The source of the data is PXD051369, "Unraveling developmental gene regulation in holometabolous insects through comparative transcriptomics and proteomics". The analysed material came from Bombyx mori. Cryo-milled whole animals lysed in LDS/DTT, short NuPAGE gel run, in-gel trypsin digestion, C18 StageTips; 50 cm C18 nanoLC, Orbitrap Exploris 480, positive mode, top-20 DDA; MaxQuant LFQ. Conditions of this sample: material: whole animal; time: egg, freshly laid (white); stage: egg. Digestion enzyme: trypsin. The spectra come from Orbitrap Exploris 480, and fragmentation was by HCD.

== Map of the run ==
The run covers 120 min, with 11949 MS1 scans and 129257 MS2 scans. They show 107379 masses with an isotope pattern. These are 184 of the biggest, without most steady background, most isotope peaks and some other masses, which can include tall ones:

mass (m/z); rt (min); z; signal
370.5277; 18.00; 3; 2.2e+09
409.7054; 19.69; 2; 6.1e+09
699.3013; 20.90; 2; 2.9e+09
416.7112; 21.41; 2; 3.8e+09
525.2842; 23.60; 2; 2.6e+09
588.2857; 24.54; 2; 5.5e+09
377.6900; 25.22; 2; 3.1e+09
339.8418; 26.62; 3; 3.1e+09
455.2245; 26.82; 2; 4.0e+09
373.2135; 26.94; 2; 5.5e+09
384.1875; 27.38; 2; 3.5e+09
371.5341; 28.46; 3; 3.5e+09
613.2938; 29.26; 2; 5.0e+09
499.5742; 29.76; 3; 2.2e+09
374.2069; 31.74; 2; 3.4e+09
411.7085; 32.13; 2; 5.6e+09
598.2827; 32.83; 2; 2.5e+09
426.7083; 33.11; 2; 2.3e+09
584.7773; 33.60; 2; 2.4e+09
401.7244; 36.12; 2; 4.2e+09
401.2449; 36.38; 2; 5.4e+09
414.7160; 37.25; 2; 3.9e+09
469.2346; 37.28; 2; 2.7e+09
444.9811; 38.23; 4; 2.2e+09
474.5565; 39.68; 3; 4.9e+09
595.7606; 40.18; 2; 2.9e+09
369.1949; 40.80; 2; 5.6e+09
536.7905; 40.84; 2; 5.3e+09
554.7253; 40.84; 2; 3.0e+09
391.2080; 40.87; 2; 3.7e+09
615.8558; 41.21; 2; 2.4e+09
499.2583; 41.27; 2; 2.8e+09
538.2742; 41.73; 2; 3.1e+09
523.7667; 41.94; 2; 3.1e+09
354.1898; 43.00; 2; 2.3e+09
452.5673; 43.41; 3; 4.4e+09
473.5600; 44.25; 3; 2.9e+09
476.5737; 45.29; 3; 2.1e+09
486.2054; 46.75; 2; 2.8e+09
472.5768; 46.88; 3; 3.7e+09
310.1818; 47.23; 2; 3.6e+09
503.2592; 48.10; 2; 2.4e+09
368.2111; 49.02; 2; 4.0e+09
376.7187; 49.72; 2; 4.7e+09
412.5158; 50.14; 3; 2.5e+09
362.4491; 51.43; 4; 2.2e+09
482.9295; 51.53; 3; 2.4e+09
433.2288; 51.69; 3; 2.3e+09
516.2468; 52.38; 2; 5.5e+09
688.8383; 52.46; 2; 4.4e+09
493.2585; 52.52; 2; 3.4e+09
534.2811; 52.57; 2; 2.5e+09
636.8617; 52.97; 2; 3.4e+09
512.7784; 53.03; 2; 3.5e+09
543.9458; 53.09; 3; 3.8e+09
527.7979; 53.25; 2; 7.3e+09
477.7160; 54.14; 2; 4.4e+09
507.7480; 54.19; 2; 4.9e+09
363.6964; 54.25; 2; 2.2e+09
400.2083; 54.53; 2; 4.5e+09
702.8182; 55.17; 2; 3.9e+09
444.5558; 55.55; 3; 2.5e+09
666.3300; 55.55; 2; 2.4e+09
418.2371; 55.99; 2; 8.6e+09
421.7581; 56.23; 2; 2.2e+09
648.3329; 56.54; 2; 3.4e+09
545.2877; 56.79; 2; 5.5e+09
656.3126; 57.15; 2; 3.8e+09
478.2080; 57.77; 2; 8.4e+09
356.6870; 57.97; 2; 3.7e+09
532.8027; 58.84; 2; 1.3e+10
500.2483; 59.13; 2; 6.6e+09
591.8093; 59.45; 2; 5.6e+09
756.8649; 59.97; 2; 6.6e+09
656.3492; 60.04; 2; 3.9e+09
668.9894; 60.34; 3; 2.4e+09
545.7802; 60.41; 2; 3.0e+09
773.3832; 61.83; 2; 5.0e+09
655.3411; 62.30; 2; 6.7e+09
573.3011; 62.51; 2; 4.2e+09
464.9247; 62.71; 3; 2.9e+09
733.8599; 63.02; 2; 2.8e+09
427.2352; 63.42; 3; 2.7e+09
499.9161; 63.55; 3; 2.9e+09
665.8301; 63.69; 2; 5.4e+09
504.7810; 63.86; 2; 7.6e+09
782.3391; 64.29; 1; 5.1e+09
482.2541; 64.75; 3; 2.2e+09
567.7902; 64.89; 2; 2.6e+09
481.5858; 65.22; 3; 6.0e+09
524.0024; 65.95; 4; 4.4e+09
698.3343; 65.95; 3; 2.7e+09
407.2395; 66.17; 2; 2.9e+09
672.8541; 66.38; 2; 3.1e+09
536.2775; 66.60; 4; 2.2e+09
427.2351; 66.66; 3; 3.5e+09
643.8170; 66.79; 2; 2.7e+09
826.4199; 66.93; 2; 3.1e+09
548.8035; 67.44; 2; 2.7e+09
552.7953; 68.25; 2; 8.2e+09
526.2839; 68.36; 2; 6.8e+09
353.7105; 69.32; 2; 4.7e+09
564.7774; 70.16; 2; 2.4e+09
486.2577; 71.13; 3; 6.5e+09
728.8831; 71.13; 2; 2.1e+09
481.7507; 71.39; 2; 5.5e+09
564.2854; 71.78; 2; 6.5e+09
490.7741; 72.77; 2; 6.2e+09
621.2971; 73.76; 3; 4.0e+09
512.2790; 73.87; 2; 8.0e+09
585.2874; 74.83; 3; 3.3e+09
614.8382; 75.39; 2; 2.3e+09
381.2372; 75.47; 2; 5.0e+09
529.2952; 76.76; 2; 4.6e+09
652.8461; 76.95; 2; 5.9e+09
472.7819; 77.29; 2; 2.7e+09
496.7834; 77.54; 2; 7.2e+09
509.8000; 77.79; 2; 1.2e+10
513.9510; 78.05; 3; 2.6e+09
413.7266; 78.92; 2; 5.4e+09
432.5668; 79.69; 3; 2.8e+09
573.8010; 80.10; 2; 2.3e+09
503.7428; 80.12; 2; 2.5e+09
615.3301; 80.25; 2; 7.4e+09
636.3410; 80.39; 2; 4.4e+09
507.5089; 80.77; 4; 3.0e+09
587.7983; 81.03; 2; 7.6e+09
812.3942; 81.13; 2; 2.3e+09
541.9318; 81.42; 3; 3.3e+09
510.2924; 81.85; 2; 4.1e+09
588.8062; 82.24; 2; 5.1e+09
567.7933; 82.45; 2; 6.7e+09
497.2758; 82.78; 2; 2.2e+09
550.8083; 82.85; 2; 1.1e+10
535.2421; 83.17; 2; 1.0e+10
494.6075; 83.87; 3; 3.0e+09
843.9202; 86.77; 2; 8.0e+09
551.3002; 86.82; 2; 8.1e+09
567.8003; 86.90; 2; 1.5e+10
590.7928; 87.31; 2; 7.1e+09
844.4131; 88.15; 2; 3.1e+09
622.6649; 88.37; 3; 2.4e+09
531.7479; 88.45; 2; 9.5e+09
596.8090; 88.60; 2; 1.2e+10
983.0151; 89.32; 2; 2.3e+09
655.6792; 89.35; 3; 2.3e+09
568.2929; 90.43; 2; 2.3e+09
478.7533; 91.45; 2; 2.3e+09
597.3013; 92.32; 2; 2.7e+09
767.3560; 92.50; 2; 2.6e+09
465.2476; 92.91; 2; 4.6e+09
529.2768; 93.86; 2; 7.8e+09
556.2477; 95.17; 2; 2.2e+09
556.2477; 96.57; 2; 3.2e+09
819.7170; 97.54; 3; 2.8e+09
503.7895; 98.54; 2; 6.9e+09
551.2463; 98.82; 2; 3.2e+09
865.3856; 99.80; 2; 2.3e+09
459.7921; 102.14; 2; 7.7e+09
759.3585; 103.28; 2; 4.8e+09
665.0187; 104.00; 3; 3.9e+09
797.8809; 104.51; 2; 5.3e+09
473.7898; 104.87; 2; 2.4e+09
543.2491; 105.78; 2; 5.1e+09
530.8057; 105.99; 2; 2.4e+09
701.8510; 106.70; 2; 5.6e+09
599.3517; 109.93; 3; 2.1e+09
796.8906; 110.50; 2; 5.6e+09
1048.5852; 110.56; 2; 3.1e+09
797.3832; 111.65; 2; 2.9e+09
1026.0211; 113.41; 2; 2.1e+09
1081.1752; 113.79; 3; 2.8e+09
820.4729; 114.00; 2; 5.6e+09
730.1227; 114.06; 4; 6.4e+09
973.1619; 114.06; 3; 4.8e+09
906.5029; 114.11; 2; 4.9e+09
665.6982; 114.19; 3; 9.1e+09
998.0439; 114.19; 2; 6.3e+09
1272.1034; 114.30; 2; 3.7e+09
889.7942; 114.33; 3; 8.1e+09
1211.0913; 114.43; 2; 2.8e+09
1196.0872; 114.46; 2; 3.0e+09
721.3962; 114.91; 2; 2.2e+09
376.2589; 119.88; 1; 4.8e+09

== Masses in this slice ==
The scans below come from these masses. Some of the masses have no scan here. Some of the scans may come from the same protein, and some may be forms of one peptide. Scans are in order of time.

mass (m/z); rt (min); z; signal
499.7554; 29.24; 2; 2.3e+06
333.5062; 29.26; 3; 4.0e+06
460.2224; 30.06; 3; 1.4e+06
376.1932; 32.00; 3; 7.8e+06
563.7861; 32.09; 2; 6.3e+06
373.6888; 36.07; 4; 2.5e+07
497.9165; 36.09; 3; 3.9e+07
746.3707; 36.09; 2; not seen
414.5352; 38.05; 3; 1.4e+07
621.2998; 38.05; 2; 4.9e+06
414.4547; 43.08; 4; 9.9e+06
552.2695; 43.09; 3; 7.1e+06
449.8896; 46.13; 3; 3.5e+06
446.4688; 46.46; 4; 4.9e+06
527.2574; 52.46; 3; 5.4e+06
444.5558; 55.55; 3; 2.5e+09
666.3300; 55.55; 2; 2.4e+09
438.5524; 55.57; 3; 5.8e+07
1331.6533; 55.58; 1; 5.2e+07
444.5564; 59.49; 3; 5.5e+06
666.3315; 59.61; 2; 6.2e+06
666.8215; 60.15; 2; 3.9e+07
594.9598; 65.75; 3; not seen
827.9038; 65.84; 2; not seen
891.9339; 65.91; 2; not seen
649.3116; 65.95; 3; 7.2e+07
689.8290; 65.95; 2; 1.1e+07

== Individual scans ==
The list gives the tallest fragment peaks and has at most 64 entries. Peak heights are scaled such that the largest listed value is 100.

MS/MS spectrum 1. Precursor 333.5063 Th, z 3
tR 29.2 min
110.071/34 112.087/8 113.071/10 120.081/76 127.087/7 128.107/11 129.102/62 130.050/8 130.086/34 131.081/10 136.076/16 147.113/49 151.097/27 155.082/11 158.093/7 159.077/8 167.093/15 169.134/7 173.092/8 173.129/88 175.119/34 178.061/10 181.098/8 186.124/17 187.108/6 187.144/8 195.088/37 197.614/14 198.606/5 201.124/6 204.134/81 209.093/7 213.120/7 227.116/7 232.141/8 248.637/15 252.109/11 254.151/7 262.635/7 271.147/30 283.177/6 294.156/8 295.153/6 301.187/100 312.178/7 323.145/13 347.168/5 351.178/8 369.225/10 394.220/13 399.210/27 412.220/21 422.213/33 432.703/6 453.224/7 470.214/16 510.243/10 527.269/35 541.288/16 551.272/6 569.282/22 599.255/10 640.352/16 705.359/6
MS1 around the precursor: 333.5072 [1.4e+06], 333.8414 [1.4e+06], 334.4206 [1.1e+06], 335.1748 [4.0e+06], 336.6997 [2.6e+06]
Fragment matches: immonium H (110.071), immonium F (120.081), internal PG-CO (127.087), a2 (129.102), y1-NH3 (130.086), y1 (147.113), y3²⁺ (151.097), internal PG (155.082), internal GH-CO (167.093), y2-H2O (186.124), y2-NH3 (187.108), internal GH (195.088), y2 (204.134), internal GHG (252.109), y3-H2O (283.177), b3 (294.156), y3 (301.187), internal GHGA (323.145), b4 (351.178), a5 (394.220), y4-H2O (412.220), b5 (422.213), a6 (541.288), b6-H2O (551.272), b6 (569.282), y7 (705.359)
Candidate peptides:
1. VGHGAFEPGK | 99%
Source protein: Egg-specific protein (693022, Q17219)

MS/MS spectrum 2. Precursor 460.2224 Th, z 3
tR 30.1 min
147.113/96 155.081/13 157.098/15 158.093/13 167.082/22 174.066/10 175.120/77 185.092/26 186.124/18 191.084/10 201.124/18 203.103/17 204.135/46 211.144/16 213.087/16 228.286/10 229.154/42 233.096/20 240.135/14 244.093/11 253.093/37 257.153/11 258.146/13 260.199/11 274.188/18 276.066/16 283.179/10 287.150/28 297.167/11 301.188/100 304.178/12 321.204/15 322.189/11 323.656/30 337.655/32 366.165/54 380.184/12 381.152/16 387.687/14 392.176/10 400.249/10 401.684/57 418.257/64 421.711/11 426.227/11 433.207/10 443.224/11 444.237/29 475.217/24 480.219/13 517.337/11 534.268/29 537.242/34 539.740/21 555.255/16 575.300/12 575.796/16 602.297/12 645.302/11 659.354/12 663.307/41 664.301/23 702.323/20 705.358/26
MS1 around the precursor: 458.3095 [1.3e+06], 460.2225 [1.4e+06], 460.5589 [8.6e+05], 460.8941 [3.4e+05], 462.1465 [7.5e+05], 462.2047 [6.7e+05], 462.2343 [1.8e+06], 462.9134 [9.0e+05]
Relative to scan 1, this peptide measures about 380.15 Da heavier. Recurring here: scan 1's y1, y2, y3 and y7.
Fragment matches: y1 (147.113), y2-H2O (186.124), y2 (204.135), b2 (253.093), y3-H2O (283.179), y3 (301.188), b6²⁺ (337.655), b7²⁺ (366.165), b3 (381.152), b8²⁺ (401.684), y8²⁺ (421.711), b9²⁺ (475.217), b4 (480.219), b5 (537.242), b10²⁺ (539.740), y7 (705.358)
Candidate peptides:
1. HDQVGHGAFEPGK | 99%
Source protein: Egg-specific protein (693022, Q17219)

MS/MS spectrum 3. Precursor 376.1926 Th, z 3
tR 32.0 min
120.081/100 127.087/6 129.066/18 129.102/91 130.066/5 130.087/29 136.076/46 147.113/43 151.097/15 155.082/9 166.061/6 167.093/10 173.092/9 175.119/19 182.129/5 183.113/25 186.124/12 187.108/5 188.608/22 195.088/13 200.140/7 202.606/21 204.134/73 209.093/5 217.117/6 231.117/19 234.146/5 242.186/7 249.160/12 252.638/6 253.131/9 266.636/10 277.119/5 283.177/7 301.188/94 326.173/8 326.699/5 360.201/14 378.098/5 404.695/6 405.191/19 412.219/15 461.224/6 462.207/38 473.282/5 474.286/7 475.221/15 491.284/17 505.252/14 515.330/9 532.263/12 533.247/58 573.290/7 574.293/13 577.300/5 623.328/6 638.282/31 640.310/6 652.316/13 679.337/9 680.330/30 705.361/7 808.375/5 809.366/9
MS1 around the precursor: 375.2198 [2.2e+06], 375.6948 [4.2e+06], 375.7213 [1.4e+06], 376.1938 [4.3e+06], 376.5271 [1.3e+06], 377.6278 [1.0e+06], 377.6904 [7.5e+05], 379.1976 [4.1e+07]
Compared with scan 1, this peptide measures about 128.06 Da heavier. Recurring here: scan 1's y1, y2, y3, y3²⁺ and y7.
Fragment matches: immonium F (120.081), internal PG-CO (127.087), internal GA (129.066), y1-H2O (129.102), y1-NH3 (130.087), y1 (147.113), y3²⁺ (151.097), internal PG (155.082), internal GH-CO (167.093), y2-H2O (186.124), y2-NH3 (187.108), internal GH (195.088), a2 (200.140), b4-H2O²⁺ (202.606), y2 (204.134), b5-H2O²⁺ (231.117), b6-H2O²⁺ (266.636), internal FE (277.119), y3-H2O (283.177), y3 (301.188), b8-H2O²⁺ (404.695), b4-NH3 (405.191), y4-H2O (412.219), b5-H2O (461.224), b5-NH3 (462.207), b6-H2O (532.263), b6-NH3 (533.247), y5 (577.300), b7-H2O (679.337), y7 (705.361), b8-H2O (808.375), b8-NH3 (809.366)
Candidate peptides:
1. QVGHGAFEPGK | 99%
Source protein: Egg-specific protein (693022, Q17219)

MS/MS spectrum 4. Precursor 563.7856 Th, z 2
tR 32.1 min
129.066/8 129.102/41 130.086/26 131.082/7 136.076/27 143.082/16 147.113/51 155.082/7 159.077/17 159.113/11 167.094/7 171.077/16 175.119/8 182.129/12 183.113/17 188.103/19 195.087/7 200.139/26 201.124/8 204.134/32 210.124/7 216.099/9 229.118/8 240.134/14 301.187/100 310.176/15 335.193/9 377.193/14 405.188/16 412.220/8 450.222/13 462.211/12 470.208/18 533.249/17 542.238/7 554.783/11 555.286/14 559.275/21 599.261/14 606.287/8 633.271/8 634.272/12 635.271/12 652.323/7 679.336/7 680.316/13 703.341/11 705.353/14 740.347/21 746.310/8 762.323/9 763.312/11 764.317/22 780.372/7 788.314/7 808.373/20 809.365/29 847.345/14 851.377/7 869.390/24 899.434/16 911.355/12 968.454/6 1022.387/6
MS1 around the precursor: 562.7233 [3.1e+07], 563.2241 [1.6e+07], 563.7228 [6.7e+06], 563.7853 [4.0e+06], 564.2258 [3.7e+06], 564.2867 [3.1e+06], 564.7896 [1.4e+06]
Same neutral mass as scan 3, at another charge and at about the same time. The peaks in common include that scan's y1, y2, y3 and y7.
Fragment matches: internal GA (129.066), y1-H2O (129.102), y1-NH3 (130.086), y1 (147.113), internal PG (155.082), internal GH-CO (167.094), internal GH (195.087), a2 (200.139), y2 (204.134), b2-H2O (210.124), y3 (301.187), b4-NH3 (405.188), y4-H2O (412.220), y9²⁺ (450.222), b5-NH3 (462.211), b6-NH3 (533.249), p-H2O²⁺ (554.783), p-H2O²⁺ isotope (555.286), b7-H2O (679.336), b7-NH3 (680.316), y7 (705.353), b8-H2O (808.373), b8-NH3 (809.365), y9 (899.434)
Candidate peptides:
1. QVGHGAFEPGK | 99%
Source protein: Egg-specific protein (693022, Q17219)

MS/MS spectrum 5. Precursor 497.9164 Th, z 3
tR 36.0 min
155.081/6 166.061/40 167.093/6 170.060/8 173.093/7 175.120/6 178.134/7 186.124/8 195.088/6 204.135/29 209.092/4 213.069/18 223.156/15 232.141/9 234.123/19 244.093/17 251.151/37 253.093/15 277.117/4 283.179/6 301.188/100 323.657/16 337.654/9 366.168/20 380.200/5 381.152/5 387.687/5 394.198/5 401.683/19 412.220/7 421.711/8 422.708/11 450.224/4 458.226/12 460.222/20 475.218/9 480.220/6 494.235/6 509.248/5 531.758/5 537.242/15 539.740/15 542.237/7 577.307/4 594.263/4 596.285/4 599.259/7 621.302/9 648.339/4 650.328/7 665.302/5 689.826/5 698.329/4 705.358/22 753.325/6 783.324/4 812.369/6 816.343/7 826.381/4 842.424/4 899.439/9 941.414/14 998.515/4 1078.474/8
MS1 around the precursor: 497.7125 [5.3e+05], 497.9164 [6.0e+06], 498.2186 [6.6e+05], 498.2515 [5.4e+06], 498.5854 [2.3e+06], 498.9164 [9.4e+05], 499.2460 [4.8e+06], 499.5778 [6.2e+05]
Compared with scan 2, this peptide measures about 113.08 Da heavier. The peaks in common include that scan's y2, y3, y7 and y8²⁺. Shifted by that mass, divided by the ion's charge: scan 2's b3 to 494.235 (b4 here), b5 to 650.328 (b6 here), b6²⁺ to 394.198 (b7²⁺ here), b7²⁺ to 422.708 (b8²⁺ here), b8²⁺ to 458.226 (b9²⁺ here).
Fragment matches: internal PG (155.081), internal GH-CO (167.093), y2-H2O (186.124), internal GH (195.088), y2 (204.135), a2 (223.156), internal DQ (244.093), b2 (251.151), internal HD (253.093), internal FE (277.117), y3-H2O (283.179), y3 (301.188), internal HDQ (381.152), b7²⁺ (394.198), y4-H2O (412.220), y8²⁺ (421.711), b8²⁺ (422.708), y9²⁺ (450.224), b9²⁺ (458.226), y13³⁺ (460.222), internal HDQV (480.220), b4 (494.235), b10²⁺ (531.758), y5 (577.307), b11²⁺ (596.285), y12²⁺ (621.302), y6 (648.339), b6 (650.328), y13²⁺ (689.826), y7 (705.358), y8 (842.424), y9 (899.439), y10 (998.515)
Candidate peptides:
1. IHDQVGHGAFEPGK | 99%
Source protein: Egg-specific protein (693022, Q17219)

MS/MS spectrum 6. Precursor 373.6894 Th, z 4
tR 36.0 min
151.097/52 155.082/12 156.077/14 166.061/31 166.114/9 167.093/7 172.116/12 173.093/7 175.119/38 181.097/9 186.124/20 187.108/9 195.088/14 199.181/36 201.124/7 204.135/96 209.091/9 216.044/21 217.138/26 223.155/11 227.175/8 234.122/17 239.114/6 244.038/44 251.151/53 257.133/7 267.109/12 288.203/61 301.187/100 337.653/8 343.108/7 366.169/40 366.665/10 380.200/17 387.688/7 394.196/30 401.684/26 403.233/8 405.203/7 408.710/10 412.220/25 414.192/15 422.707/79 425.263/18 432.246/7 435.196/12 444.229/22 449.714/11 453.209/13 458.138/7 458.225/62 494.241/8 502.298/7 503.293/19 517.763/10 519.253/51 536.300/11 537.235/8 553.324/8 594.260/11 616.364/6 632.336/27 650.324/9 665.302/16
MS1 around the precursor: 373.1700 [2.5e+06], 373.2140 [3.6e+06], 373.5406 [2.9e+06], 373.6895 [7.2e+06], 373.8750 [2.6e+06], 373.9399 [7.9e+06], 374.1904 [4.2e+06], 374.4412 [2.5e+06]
The same neutral mass as scan 5, at another charge and at about the same time. Shared peaks include scan 5's b2, b4, b6, b7²⁺, b8²⁺, b9²⁺, y2 and y3.
Fragment matches: y3²⁺ (151.097), internal PG (155.082), internal GH-CO (167.093), y2-H2O (186.124), y2-NH3 (187.108), internal GH (195.088), y2 (204.135), a2 (223.155), b2 (251.151), y3 (301.187), b7²⁺ (394.196), y4-H2O (412.220), b8-NH3²⁺ (414.192), b8²⁺ (422.707), b9-NH3²⁺ (449.714), b9²⁺ (458.225), b4 (494.241), b6 (650.324)
Candidate peptides:
1. IHDQVGHGAFEPGK | 99%
Source protein: Egg-specific protein (693022, Q17219)

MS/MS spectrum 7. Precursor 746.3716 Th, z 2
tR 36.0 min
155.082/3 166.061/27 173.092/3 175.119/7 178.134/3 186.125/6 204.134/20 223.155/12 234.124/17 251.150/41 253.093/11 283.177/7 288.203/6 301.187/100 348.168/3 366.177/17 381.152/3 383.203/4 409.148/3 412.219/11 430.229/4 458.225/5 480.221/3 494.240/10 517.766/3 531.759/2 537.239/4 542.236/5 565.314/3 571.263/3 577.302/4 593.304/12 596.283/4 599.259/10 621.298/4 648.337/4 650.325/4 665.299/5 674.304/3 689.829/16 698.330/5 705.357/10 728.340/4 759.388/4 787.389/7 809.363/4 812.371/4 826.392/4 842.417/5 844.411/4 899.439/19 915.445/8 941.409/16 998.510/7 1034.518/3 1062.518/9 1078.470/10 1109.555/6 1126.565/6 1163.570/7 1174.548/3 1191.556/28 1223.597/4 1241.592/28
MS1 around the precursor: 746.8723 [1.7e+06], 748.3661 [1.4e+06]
Same neutral mass as scan 6, in a different charge state and at about the same time. Recurring here: scan 6's b2, b4, b6, b9²⁺, y2 and y3.
Fragment matches: internal PG (155.082), y2-H2O (186.125), y2 (204.134), a2 (223.155), b2 (251.150), internal HD (253.093), y3-H2O (283.177), y3 (301.187), b3-H2O (348.168), b3 (366.177), internal HDQ (381.152), y4-H2O (412.219), y4 (430.229), b9²⁺ (458.225), internal HDQV (480.221), b4 (494.240), b10²⁺ (531.759), a5 (565.314), y5 (577.302), b5 (593.304), b11²⁺ (596.283), y12²⁺ (621.298), y6 (648.337), b6 (650.325), y13²⁺ (689.829), y7 (705.357), a7 (759.388), b7 (787.389), b8-H2O (826.392), y8 (842.417), b8 (844.411), y9 (899.439), b9 (915.445), y10 (998.510), a10 (1034.518), b10 (1062.518), y11 (1126.565), b11 (1191.556), y12 (1241.592)
Candidate peptides:
1. IHDQVGHGAFEPGK | 99%
Source protein: Egg-specific protein (693022, Q17219)

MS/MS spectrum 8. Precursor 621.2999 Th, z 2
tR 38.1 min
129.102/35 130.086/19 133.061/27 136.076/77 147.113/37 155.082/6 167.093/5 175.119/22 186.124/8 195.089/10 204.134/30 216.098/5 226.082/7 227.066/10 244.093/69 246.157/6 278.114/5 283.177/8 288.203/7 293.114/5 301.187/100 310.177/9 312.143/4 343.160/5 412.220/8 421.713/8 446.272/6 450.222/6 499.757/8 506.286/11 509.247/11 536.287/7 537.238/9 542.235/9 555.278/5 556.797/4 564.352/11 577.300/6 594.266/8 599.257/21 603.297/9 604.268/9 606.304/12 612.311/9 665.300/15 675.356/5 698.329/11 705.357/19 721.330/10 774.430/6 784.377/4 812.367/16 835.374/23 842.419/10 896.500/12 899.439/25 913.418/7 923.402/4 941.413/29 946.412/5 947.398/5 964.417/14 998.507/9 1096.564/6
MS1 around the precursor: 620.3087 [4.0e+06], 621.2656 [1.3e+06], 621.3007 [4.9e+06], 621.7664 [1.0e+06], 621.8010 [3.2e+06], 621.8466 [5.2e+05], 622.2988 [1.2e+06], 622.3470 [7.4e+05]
Against scan 4, this peptide measures about 115.03 Da heavier. Recurring here: that scan's y1, y2, y3, y7, y9 and y9²⁺.
Fragment matches: y1-H2O (129.102), y1-NH3 (130.086), y1 (147.113), internal PG (155.082), internal GH-CO (167.093), y2-H2O (186.124), internal GH (195.089), y2 (204.134), a2 (216.098), b2-H2O (226.082), b2-NH3 (227.066), b2 (244.093), y3-H2O (283.177), y3 (301.187), b3 (343.160), y4-H2O (412.220), y8²⁺ (421.713), y9²⁺ (450.222), y10²⁺ (499.757), a5 (509.247), b5 (537.238), y11-NH3²⁺ (555.278), y5 (577.300), b6 (594.266), b7 (665.300), y7 (705.357), a8 (784.377), b8 (812.367), y8 (842.419), y9 (899.439), a9 (913.418), b9-H2O (923.402), b9 (941.413), y10 (998.507)
Candidate peptides:
1. DQVGHGAFEPGK | 99%
Source protein: Egg-specific protein (693022, Q17219)

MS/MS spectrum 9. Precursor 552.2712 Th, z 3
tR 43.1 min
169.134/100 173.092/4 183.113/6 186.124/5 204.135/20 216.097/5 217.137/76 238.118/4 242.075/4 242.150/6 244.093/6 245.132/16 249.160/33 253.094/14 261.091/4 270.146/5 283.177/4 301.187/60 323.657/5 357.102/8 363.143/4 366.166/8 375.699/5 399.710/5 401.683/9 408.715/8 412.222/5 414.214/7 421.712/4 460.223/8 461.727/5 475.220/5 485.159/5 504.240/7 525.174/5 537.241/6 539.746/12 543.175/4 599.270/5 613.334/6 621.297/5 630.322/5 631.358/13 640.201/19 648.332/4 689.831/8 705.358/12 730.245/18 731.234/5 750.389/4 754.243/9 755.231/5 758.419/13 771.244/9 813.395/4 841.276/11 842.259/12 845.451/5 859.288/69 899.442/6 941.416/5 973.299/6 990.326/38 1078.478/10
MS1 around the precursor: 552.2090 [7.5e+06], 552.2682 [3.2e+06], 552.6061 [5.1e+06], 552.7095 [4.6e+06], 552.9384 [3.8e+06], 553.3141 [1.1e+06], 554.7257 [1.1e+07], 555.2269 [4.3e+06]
Relative to scan 7, this peptide measures about 163.06 Da heavier. Recurring here: that scan's y2, y3, y6, y7, y9, y12²⁺ and y13²⁺. Shifted by that mass: scan 7's b2 to 414.214 (b3 here), b6 to 813.395 (b7 here).
Fragment matches: y2-H2O (186.124), y2 (204.135), a2 (249.160), y3-H2O (283.177), y3 (301.187), y4-H2O (412.222), b3 (414.214), y8²⁺ (421.712), y13³⁺ (460.223), b9²⁺ (504.240), y12²⁺ (621.297), y6-H2O (630.322), y6 (648.332), y13²⁺ (689.831), y7 (705.358), b7 (813.395), y9 (899.442)
Candidate peptides:
1. YIHDQVGHGAFEPGK | 99%
Source protein: Egg-specific protein (693022, Q17219)

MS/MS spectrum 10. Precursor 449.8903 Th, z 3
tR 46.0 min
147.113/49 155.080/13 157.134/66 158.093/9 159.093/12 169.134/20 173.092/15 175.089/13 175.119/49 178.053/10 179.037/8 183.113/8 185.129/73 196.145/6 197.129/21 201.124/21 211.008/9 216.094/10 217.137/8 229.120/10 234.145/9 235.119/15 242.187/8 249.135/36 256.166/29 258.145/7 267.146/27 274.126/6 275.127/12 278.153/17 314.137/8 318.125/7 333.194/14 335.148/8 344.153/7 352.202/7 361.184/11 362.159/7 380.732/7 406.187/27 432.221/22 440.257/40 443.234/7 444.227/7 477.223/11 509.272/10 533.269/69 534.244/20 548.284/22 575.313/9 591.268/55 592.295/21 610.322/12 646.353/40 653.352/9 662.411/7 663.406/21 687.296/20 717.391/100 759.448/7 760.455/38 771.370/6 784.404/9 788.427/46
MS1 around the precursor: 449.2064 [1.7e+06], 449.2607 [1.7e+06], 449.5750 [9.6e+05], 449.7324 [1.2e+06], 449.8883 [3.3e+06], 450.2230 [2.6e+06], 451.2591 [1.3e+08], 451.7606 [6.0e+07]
Fragment matches: y1-NH3 (158.093), y1 (175.119), b2-H2O (249.135), b2 (267.146), y2-NH3 (318.125), y2 (335.148), y3 (406.187), y4 (477.223), b4 (509.272), y5 (534.244), y6 (591.268), b5 (610.322)
Candidate peptides:
1. H[+15.9949]LIETFGGAAC[+57.0215]R | 40%
2. none of these | 60%
Source protein: Egg-specific protein (693022, Q17219), if the peptide is right

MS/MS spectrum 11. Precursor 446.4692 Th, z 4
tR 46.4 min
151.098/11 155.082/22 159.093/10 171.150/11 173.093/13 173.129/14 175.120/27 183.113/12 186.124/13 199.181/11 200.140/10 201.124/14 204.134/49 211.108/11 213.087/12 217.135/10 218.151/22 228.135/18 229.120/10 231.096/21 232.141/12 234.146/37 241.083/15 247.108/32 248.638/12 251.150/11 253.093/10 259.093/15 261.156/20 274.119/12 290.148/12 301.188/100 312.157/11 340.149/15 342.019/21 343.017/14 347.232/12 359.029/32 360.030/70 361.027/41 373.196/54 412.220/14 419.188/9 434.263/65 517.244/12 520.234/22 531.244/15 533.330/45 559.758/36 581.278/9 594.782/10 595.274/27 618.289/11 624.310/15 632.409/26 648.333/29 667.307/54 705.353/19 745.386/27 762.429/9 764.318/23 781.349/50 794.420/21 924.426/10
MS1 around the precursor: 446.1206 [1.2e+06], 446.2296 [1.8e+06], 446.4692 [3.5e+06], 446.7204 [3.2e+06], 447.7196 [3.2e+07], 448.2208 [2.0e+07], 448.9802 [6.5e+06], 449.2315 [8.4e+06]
Relative to scan 9, the neutral mass is about 128.06 Da heavier. Shared peaks include that scan's y2, y3, y6 and y7.
Fragment matches: y3²⁺ (151.098), y2-H2O (186.124), y2 (204.134), b2-H2O (274.119), y3 (301.188), y4-H2O (412.220), b9-NH3²⁺ (531.244), b10-NH3²⁺ (559.758), b11-H2O²⁺ (594.782), b11-NH3²⁺ (595.274), y6 (648.333), y7 (705.353), b14-H2O²⁺ (781.349), b8-NH3 (924.426)
Candidate peptides:
1. QYIHDQVGHGAFEPGK | 65%
2. none of these | 35%
Source protein: Egg-specific protein (693022, Q17219), if the peptide is right

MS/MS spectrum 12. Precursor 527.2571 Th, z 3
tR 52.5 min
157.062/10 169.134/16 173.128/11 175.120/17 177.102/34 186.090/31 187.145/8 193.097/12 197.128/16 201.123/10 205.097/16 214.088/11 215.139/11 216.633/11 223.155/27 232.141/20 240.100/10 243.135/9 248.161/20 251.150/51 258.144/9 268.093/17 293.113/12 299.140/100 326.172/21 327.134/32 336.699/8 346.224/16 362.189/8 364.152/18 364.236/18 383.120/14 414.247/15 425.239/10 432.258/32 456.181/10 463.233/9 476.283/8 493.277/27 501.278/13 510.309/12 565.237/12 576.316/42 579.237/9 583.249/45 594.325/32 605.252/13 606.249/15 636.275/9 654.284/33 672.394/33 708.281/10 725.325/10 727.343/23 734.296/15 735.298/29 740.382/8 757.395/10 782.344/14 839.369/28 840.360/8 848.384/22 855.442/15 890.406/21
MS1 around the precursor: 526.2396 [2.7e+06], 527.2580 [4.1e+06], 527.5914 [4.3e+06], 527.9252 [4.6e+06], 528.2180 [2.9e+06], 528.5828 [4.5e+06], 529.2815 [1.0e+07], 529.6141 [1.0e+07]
Fragment matches: y3²⁺ (216.633), a2 (223.155), b2 (251.150), y2-H2O (258.144), b3-H2O (346.224), b3 (364.236), y3-H2O (414.247), y3 (432.258), b4 (493.277), y4-H2O (565.237), b5-H2O (576.316), y4 (583.249), b5 (594.325), y5-H2O (636.275), y5 (654.284), y6 (725.325), y7 (782.344), y8 (839.369), b8 (855.442)
Candidate peptides:
1. HLIETFGGAAC[+47.9847]REK | 90%
Source protein: Egg-specific protein (693022, Q17219)

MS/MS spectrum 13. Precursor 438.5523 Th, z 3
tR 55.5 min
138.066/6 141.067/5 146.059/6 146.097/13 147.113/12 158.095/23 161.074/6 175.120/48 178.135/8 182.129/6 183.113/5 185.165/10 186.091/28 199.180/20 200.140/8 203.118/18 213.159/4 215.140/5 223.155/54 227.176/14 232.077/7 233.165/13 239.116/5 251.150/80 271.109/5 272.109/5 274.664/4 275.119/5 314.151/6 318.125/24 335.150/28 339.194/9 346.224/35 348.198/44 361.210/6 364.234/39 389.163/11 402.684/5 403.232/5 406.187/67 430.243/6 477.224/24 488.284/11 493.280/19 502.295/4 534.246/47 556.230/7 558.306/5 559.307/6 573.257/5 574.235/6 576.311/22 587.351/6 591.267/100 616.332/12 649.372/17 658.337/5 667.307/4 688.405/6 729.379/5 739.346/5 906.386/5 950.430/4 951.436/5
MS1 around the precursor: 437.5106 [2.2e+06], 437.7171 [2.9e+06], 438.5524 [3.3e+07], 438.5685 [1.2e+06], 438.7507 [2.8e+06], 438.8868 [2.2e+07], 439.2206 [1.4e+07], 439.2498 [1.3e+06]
Against scan 12, the neutral mass is about 266.11 Da lighter. Recurring here: that scan's b2, b3 and b4.
Fragment matches: y1-NH3 (158.095), y1 (175.120), internal LI-CO (199.180), a2 (223.155), internal LI (227.176), internal AC[+57.0215] (232.077), y4²⁺ (239.116), b2 (251.150), y2-NH3 (318.125), y2 (335.150), b3-H2O (346.224), b3 (364.234), y3-NH3 (389.163), y3 (406.187), y4 (477.224), b4 (493.280), y5 (534.246), b5-H2O (558.306), y6-NH3 (574.235), b5 (576.311), y6 (591.267)
Candidate peptides:
1. HLIET[-18.0106]FGGAAC[+57.0215]R | 85%
2. none of these | 15%
Source protein: Egg-specific protein (693022, Q17219)

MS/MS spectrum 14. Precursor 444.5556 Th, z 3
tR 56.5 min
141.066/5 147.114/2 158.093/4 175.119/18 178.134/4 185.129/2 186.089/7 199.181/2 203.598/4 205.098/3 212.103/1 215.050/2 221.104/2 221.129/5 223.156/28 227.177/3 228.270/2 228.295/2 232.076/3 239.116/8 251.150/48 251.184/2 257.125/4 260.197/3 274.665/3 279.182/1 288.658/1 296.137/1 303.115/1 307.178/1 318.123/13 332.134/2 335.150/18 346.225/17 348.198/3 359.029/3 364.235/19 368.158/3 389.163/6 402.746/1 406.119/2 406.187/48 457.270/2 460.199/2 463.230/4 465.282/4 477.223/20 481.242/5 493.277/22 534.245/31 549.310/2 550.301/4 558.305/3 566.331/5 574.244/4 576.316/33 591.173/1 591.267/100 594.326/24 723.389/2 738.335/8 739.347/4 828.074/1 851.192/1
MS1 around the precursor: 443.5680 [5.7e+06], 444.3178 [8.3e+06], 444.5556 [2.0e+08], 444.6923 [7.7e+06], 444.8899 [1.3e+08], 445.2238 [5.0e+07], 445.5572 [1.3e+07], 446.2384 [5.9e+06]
Compared with scan 13, the neutral mass is about 18.01 Da heavier. Shared peaks include that scan's b4, y1, y2, y3, y4, y4²⁺, y5 and y6. Shifted by that mass: that scan's b5 to 594.326.
Fragment matches: y1-NH3 (158.093), y1 (175.119), internal GGA (186.089), internal LI-CO (199.181), y3²⁺ (203.598), internal FG (205.098), a2 (223.156), internal LI (227.177), internal AC[+57.0215] (232.076), y4²⁺ (239.116), b2 (251.150), internal GGAA (257.125), b5-H2O²⁺ (288.658), y6²⁺ (296.137), internal AAC[+57.0215] (303.115), y2-NH3 (318.123), y2 (335.150), b3-H2O (346.225), b3 (364.235), y3-NH3 (389.163), y3 (406.187), y4-NH3 (460.199), a4 (465.282), y4 (477.223), b4 (493.277), y5 (534.245), a5 (566.331), y6-NH3 (574.244), b5-H2O (576.316), y6 (591.267), b5 (594.326), b6-H2O (723.389), y7 (738.335)
Candidate peptides:
1. HLIETFGGAAC[+57.0215]R | 99%
Source protein: Egg-specific protein (693022, Q17219)

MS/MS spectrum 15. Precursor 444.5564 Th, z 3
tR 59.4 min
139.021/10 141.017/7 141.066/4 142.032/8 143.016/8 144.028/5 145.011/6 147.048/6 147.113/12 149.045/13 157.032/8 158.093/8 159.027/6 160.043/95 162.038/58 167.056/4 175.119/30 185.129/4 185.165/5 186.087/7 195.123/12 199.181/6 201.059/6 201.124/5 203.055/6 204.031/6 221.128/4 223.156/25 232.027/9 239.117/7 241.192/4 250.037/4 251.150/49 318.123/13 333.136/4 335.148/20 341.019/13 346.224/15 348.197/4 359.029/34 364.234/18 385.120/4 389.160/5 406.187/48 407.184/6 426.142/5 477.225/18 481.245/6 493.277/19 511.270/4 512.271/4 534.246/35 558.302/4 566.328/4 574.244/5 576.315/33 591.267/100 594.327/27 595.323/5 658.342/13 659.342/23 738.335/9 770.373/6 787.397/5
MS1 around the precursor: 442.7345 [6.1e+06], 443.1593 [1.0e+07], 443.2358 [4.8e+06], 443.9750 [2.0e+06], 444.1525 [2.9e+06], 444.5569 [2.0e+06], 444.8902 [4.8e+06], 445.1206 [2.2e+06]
The same precursor as scan 14, but 3 min later. Recurring here: that scan's y1, y2, y3, y4, y4²⁺, y5, y6 and y7.
Fragment matches: y1-NH3 (158.093), y1 (175.119), internal GGA (186.087), a2 (223.156), y4²⁺ (239.117), b2 (251.150), y2-NH3 (318.123), y2 (335.148), b3-H2O (346.224), b3 (364.234), y3-NH3 (389.160), y3 (406.187), y4 (477.225), b4 (493.277), y5 (534.246), a5 (566.328), y6-NH3 (574.244), b5-H2O (576.315), y6 (591.267), b5 (594.327), y7 (738.335)
Candidate peptides:
1. HLIETFGGAAC[+57.0215]R | 99%
Source protein: Egg-specific protein (693022, Q17219)

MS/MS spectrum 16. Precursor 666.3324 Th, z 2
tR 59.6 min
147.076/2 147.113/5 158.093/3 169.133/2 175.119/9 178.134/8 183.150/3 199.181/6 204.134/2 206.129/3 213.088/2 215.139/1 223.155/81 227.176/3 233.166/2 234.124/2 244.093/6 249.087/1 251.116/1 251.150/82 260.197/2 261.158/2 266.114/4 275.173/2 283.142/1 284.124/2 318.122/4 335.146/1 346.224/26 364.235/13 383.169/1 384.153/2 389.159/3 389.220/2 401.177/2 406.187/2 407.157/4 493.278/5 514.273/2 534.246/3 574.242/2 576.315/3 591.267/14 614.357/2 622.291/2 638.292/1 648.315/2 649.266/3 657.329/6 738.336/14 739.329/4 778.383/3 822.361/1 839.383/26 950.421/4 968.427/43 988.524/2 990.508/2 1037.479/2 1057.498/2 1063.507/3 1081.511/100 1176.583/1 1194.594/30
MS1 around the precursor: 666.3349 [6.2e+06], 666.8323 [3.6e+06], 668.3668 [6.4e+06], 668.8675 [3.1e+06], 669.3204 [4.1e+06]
The same neutral mass as scan 15, in a different charge state and at about the same time. Recurring here: scan 15's b3, b4, y1, y2, y3, y5, y6 and y7.
Fragment matches: y1-NH3 (158.093), y1 (175.119), internal LI-CO (199.181), a2 (223.155), internal LI (227.176), b2 (251.150), y2-NH3 (318.122), y2 (335.146), b3-H2O (346.224), b3 (364.235), y3-NH3 (389.159), y3 (406.187), b4 (493.278), y5 (534.246), y6-NH3 (574.242), b5-H2O (576.315), y6 (591.267), p-H2O²⁺ (657.329), y7 (738.336), y8-NH3 (822.361), y8 (839.383), y9-H2O (950.421), y9 (968.427), y10-H2O (1063.507), y10 (1081.511), y11-H2O (1176.583), y11 (1194.594)
Candidate peptides:
1. HLIETFGGAAC[+57.0215]R | 99%
Source protein: Egg-specific protein (693022, Q17219)

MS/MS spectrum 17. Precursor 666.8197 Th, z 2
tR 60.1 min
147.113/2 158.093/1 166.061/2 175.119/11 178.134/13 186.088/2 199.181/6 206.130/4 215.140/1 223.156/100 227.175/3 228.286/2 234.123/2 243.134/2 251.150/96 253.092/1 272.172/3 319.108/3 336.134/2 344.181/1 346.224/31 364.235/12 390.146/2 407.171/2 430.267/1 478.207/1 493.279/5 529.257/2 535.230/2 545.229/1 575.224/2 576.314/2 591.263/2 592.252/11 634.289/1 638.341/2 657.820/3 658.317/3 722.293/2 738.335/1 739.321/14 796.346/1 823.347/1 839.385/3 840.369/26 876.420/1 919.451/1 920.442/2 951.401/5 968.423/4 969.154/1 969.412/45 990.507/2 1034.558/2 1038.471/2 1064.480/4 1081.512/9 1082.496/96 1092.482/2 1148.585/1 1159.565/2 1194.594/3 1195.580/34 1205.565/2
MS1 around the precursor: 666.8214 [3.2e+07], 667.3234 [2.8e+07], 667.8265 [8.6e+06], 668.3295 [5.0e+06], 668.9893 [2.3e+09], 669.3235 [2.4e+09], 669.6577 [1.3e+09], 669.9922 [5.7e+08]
Fragment matches: -
Candidate peptides: unassigned

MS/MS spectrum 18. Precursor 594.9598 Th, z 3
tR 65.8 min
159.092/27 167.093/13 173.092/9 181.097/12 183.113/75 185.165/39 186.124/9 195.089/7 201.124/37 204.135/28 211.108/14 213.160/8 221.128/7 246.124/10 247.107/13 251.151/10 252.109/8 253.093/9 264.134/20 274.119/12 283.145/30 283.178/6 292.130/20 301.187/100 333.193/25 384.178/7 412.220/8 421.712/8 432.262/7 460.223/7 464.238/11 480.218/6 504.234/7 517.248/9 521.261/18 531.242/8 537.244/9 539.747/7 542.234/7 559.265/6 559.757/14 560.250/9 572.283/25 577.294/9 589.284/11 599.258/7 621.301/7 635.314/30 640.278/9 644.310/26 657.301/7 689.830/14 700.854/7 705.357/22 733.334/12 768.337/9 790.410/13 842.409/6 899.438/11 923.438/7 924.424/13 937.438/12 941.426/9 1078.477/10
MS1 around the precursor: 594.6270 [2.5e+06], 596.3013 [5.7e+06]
Relative to scan 9, the neutral mass is about 128.07 Da heavier. Recurring here: scan 9's y2, y3, y7, y8²⁺, y9, y12²⁺, y13²⁺ and y13³⁺.
Fragment matches: y2-H2O (186.124), y2 (204.135), internal GHG (252.109), a2 (264.134), b2-H2O (274.119), y3-H2O (283.178), b2 (292.130), y3 (301.187), b6-H2O²⁺ (384.178), y4-H2O (412.220), y8²⁺ (421.712), y13³⁺ (460.223), internal HDQV (480.218), b9-NH3²⁺ (531.242), b10-H2O²⁺ (559.265), b10-NH3²⁺ (559.757), y5 (577.294), p-NH3³⁺ (589.284), y12²⁺ (621.301), b5-NH3 (640.278), b5 (657.301), y13²⁺ (689.830), y7 (705.357), b13-NH3²⁺ (733.334), b6-NH3 (768.337), y8 (842.409), y9 (899.438), b8-H2O (923.438), b8-NH3 (924.424)
Candidate peptides:
1. QYIHDQVGHGAFEPGK | 99%
Source protein: Egg-specific protein (693022, Q17219)

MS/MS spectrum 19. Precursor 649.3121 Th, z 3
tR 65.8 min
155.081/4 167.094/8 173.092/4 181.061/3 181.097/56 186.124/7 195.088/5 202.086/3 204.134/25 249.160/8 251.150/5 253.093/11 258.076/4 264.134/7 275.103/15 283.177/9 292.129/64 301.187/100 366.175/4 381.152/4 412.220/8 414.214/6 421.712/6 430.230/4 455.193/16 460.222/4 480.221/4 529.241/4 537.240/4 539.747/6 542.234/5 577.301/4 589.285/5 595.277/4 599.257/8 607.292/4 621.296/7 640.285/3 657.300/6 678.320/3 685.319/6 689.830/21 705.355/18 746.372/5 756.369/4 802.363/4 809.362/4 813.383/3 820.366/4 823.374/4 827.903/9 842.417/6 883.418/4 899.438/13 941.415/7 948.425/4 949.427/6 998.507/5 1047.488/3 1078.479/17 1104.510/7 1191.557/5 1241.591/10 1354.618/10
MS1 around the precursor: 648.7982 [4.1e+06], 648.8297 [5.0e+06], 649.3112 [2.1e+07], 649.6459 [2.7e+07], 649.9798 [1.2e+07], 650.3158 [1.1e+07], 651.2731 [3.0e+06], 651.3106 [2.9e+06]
Compared with scan 18, the neutral mass is about 163.06 Da heavier. The peaks in common include scan 18's y2, y3, y5, y7, y8, y8²⁺, y9 and y13²⁺. Moved by the same mass: that scan's b2 to 455.193 (b3 here), b5 to 820.366 (b6 here).
Fragment matches: internal PG (155.081), internal GH-CO (167.094), y2-H2O (186.124), internal GH (195.088), y2 (204.134), internal IH (251.150), internal HD (253.093), a2 (264.134), b2-NH3 (275.103), y3-H2O (283.177), b2 (292.129), y3 (301.187), internal IHD (366.175), internal HDQ (381.152), y4-H2O (412.220), internal YIH (414.214), y8²⁺ (421.712), y4 (430.230), b3 (455.193), internal HDQV (480.221), internal YIHD (529.241), y5 (577.301), b12²⁺ (685.319), y13²⁺ (689.830), y7 (705.355), y14²⁺ (746.372), b6 (820.366), b14²⁺ (823.374), y15²⁺ (827.903), y8 (842.417), y16-NH3²⁺ (883.418), y9 (899.438), b7 (948.425), y10 (998.507), b8 (1047.488), b9 (1104.510)
Candidate peptides:
1. YQYIHDQVGHGAFEPGK | 99%
Source protein: Egg-specific protein (693022, Q17219)

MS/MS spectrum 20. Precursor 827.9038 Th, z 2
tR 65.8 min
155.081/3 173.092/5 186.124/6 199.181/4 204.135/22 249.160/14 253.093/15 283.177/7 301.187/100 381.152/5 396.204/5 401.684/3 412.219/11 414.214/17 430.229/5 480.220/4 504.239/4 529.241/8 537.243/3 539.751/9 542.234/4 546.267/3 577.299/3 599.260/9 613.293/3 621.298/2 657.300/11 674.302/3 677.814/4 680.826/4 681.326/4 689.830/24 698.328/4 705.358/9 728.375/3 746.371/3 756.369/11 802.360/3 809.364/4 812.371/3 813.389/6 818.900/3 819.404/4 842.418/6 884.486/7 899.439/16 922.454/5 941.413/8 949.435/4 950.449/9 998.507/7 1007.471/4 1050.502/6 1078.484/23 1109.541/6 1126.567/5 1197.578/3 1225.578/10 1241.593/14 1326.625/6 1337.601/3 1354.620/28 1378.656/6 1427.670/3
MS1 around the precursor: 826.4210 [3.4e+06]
Same neutral mass as scan 9, in a different charge state, but 23 min later. Recurring here: scan 9's b7, b9²⁺, y2, y3, y7, y9, y12²⁺ and y13²⁺.
Fragment matches: internal PG (155.081), y2-H2O (186.124), y2 (204.135), a2 (249.160), internal HD (253.093), y3-H2O (283.177), y3 (301.187), internal HDQ (381.152), b3-H2O (396.204), y4-H2O (412.219), b3 (414.214), y4 (430.229), internal HDQV (480.220), b9²⁺ (504.239), b4 (529.241), y5 (577.299), b11²⁺ (613.293), y12²⁺ (621.298), b5 (657.300), b12²⁺ (677.814), y13-H2O²⁺ (680.826), y13-H2O²⁺ isotope (681.326), y13²⁺ (689.830), y7 (705.358), a6 (728.375), y14²⁺ (746.371), b6 (756.369), b7 (813.389), p-H2O²⁺ (818.900), p-H2O²⁺ isotope (819.404), y8 (842.418), y9 (899.439), a8 (922.454), b8 (950.449), y10 (998.507), b9 (1007.471), y11-NH3 (1109.541), y11 (1126.567), a11 (1197.578), b11 (1225.578), y12 (1241.593), a12 (1326.625), b12-NH3 (1337.601), b12 (1354.620), y13 (1378.656)
Candidate peptides:
1. YIHDQVGHGAFEPGK | 99%
Source protein: Egg-specific protein (693022, Q17219)

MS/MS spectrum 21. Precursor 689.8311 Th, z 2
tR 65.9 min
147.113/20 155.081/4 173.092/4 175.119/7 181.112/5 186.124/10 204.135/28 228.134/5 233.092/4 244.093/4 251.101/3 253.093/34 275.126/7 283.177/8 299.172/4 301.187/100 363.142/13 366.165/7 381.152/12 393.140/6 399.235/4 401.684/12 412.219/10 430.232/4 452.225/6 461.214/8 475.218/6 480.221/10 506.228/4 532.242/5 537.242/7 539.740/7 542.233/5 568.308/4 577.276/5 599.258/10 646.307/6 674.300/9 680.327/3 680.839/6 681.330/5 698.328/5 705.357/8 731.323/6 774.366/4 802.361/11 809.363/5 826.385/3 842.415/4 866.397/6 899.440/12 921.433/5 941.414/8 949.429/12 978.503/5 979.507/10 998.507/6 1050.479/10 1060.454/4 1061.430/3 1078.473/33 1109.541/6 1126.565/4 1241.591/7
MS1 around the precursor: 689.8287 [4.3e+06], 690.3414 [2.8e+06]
The same neutral mass as scan 2, at another charge, but 36 min later. The peaks in common include that scan's b7²⁺, b8²⁺, b9²⁺, b10²⁺, y1, y2, y3 and y7.
Fragment matches: y1 (147.113), internal PG (155.081), y2-H2O (186.124), y2 (204.135), internal QV (228.134), internal DQ (244.093), b2 (253.093), y3-H2O (283.177), y3 (301.187), b3-H2O (363.142), b7²⁺ (366.165), b3 (381.152), b8²⁺ (401.684), y4-H2O (412.219), y4 (430.232), a4 (452.225), b9²⁺ (475.218), b4 (480.221), b5 (537.242), b10²⁺ (539.740), a6 (646.307), b6 (674.300), y7 (705.357), b7 (731.323), a8 (774.366), b8 (802.361), y8 (842.415), y9 (899.440), a9 (921.433), b9 (949.429), y10 (998.507), a10 (1050.479), b10-H2O (1060.454), b10 (1078.473), y11-NH3 (1109.541), y11 (1126.565), y12 (1241.591)
Candidate peptides:
1. HDQVGHGAFEPGK | 99%
Source protein: Egg-specific protein (693022, Q17219)

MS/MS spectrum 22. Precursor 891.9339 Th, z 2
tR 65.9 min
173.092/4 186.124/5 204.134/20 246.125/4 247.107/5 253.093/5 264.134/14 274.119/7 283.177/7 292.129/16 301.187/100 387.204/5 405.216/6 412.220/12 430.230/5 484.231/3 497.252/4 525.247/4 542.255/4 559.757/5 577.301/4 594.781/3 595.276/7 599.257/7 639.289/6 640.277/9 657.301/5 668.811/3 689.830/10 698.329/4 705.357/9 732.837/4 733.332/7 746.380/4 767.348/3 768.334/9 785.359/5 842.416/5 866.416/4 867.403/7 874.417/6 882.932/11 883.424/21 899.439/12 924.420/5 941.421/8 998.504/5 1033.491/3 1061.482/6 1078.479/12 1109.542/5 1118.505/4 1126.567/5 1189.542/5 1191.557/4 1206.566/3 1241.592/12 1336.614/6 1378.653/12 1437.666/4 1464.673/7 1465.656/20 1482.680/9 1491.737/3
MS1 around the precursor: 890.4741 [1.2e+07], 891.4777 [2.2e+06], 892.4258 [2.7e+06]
The same neutral mass as scan 18, at another charge and at about the same time. Shared peaks include scan 18's b5, y2, y3, y5, y7, y8, y9 and y13²⁺.
Fragment matches: y2-H2O (186.124), y2 (204.134), internal HD (253.093), a2 (264.134), b2-H2O (274.119), y3-H2O (283.177), b2 (292.129), y3 (301.187), b3-H2O (387.204), b3 (405.216), y4-H2O (412.220), y4 (430.230), b4-NH3 (525.247), b10-NH3²⁺ (559.757), y5 (577.301), b11-H2O²⁺ (594.781), b11-NH3²⁺ (595.276), b5-H2O (639.289), b5-NH3 (640.277), b5 (657.301), b12-NH3²⁺ (668.811), y13²⁺ (689.830), y7 (705.357), b13-H2O²⁺ (732.837), b13-NH3²⁺ (733.332), b6-H2O (767.348), b6-NH3 (768.334), b6 (785.359), y8 (842.416), b7-H2O (866.416), b7-NH3 (867.403), p-H2O²⁺ (882.932), p-NH3²⁺ (883.424), y9 (899.439), b8-NH3 (924.420), y10 (998.504), b9-NH3 (1061.482), y11-NH3 (1109.542), b10-NH3 (1118.505), y11 (1126.567), b11-NH3 (1189.542), b11 (1206.566), y12 (1241.592), b12-NH3 (1336.614), y13 (1378.653), b13-H2O (1464.673), b13-NH3 (1465.656), b13 (1482.680), y14 (1491.737)
Candidate peptides:
1. QYIHDQVGHGAFEPGK | 99%
Source protein: Egg-specific protein (693022, Q17219)

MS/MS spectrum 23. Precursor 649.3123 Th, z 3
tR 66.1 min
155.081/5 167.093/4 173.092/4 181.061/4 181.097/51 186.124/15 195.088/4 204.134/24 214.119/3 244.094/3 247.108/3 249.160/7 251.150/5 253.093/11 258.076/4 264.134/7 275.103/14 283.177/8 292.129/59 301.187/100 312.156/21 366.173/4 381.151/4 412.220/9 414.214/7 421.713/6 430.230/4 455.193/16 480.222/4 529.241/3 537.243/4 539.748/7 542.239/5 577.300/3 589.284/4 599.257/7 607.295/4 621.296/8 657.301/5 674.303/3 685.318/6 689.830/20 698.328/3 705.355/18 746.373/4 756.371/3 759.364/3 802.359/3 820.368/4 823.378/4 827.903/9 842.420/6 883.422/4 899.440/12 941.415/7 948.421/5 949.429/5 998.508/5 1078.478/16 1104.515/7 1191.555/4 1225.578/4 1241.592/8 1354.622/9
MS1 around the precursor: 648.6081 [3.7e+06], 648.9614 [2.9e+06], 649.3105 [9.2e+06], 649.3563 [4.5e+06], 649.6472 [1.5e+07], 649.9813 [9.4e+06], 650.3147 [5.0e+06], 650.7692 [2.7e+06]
The same precursor as scan 19 and at about the same time. Shared peaks include scan 19's y7, y8, y8²⁺, y9, y10, y13²⁺, y14²⁺ and y15²⁺.
Fragment matches: internal PG (155.081), internal GH-CO (167.093), y2-H2O (186.124), internal GH (195.088), y2 (204.134), internal DQ (244.094), internal IH (251.150), internal HD (253.093), a2 (264.134), b2-NH3 (275.103), y3-H2O (283.177), b2 (292.129), y3 (301.187), internal HDQ (381.151), y4-H2O (412.220), internal YIH (414.214), y8²⁺ (421.713), y4 (430.230), b3 (455.193), internal HDQV (480.222), internal YIHD (529.241), y5 (577.300), b10²⁺ (621.296), b12²⁺ (685.318), y13²⁺ (689.830), y7 (705.355), y14²⁺ (746.373), b6-H2O (802.359), b6 (820.368), b14²⁺ (823.378), y15²⁺ (827.903), y8 (842.420), y16-NH3²⁺ (883.422), y9 (899.440), b7 (948.421), b7 isotope (949.429), y10 (998.508), b9 (1104.515)
Candidate peptides:
1. YQYIHDQVGHGAFEPGK | 99%
Source protein: Egg-specific protein (693022, Q17219)

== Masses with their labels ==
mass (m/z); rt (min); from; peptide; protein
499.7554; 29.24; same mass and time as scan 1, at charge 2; VGHGAFEPGK; Egg-specific protein (Q17219)
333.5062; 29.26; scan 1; VGHGAFEPGK; Egg-specific protein (Q17219)
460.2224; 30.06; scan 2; HDQVGHGAFEPGK; Egg-specific protein (Q17219)
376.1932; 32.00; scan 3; QVGHGAFEPGK; Egg-specific protein (Q17219)
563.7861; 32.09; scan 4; QVGHGAFEPGK; Egg-specific protein (Q17219)
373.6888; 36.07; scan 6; IHDQVGHGAFEPGK; Egg-specific protein (Q17219)
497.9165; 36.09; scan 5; IHDQVGHGAFEPGK; Egg-specific protein (Q17219)
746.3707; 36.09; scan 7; IHDQVGHGAFEPGK; Egg-specific protein (Q17219)
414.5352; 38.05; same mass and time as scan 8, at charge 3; DQVGHGAFEPGK; Egg-specific protein (Q17219)
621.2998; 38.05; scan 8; DQVGHGAFEPGK; Egg-specific protein (Q17219)
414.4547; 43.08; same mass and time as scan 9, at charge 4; YIHDQVGHGAFEPGK; Egg-specific protein (Q17219)
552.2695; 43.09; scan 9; YIHDQVGHGAFEPGK; Egg-specific protein (Q17219)
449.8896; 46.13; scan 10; H[+15.9949]LIETFGGAAC[+57.0215]R (only a guess); Egg-specific protein (Q17219), if the peptide is right
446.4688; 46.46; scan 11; QYIHDQVGHGAFEPGK (uncertain); Egg-specific protein (Q17219), if the peptide is right
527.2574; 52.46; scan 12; HLIETFGGAAC[+47.9847]REK; Egg-specific protein (Q17219)
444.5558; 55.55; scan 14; HLIETFGGAAC[+57.0215]R; Egg-specific protein (Q17219)
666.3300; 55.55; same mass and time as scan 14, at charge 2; HLIETFGGAAC[+57.0215]R; Egg-specific protein (Q17219)
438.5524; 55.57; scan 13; HLIET[-18.0106]FGGAAC[+57.0215]R; Egg-specific protein (Q17219)
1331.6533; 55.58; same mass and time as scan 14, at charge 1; HLIETFGGAAC[+57.0215]R; Egg-specific protein (Q17219)
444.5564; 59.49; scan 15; HLIETFGGAAC[+57.0215]R; Egg-specific protein (Q17219)
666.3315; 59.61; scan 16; HLIETFGGAAC[+57.0215]R; Egg-specific protein (Q17219)
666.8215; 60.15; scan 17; unlabelled; -
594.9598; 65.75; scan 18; QYIHDQVGHGAFEPGK; Egg-specific protein (Q17219)
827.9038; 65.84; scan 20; YIHDQVGHGAFEPGK; Egg-specific protein (Q17219)
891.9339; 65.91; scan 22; QYIHDQVGHGAFEPGK; Egg-specific protein (Q17219)
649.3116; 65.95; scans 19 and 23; YQYIHDQVGHGAFEPGK; Egg-specific protein (Q17219)
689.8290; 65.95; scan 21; HDQVGHGAFEPGK; Egg-specific protein (Q17219)

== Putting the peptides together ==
- Scans 1, 2, 3, 4, 5, 6, 7, 8, 9, 12, 13, 14, 15, 16, 18, 19, 20, 21, 22 and 23: 10 peptides of Egg-specific protein (693022, Q17219). These scans cover residues 378-408 of its 559 residues. Scans 10 and 11 may belong here too.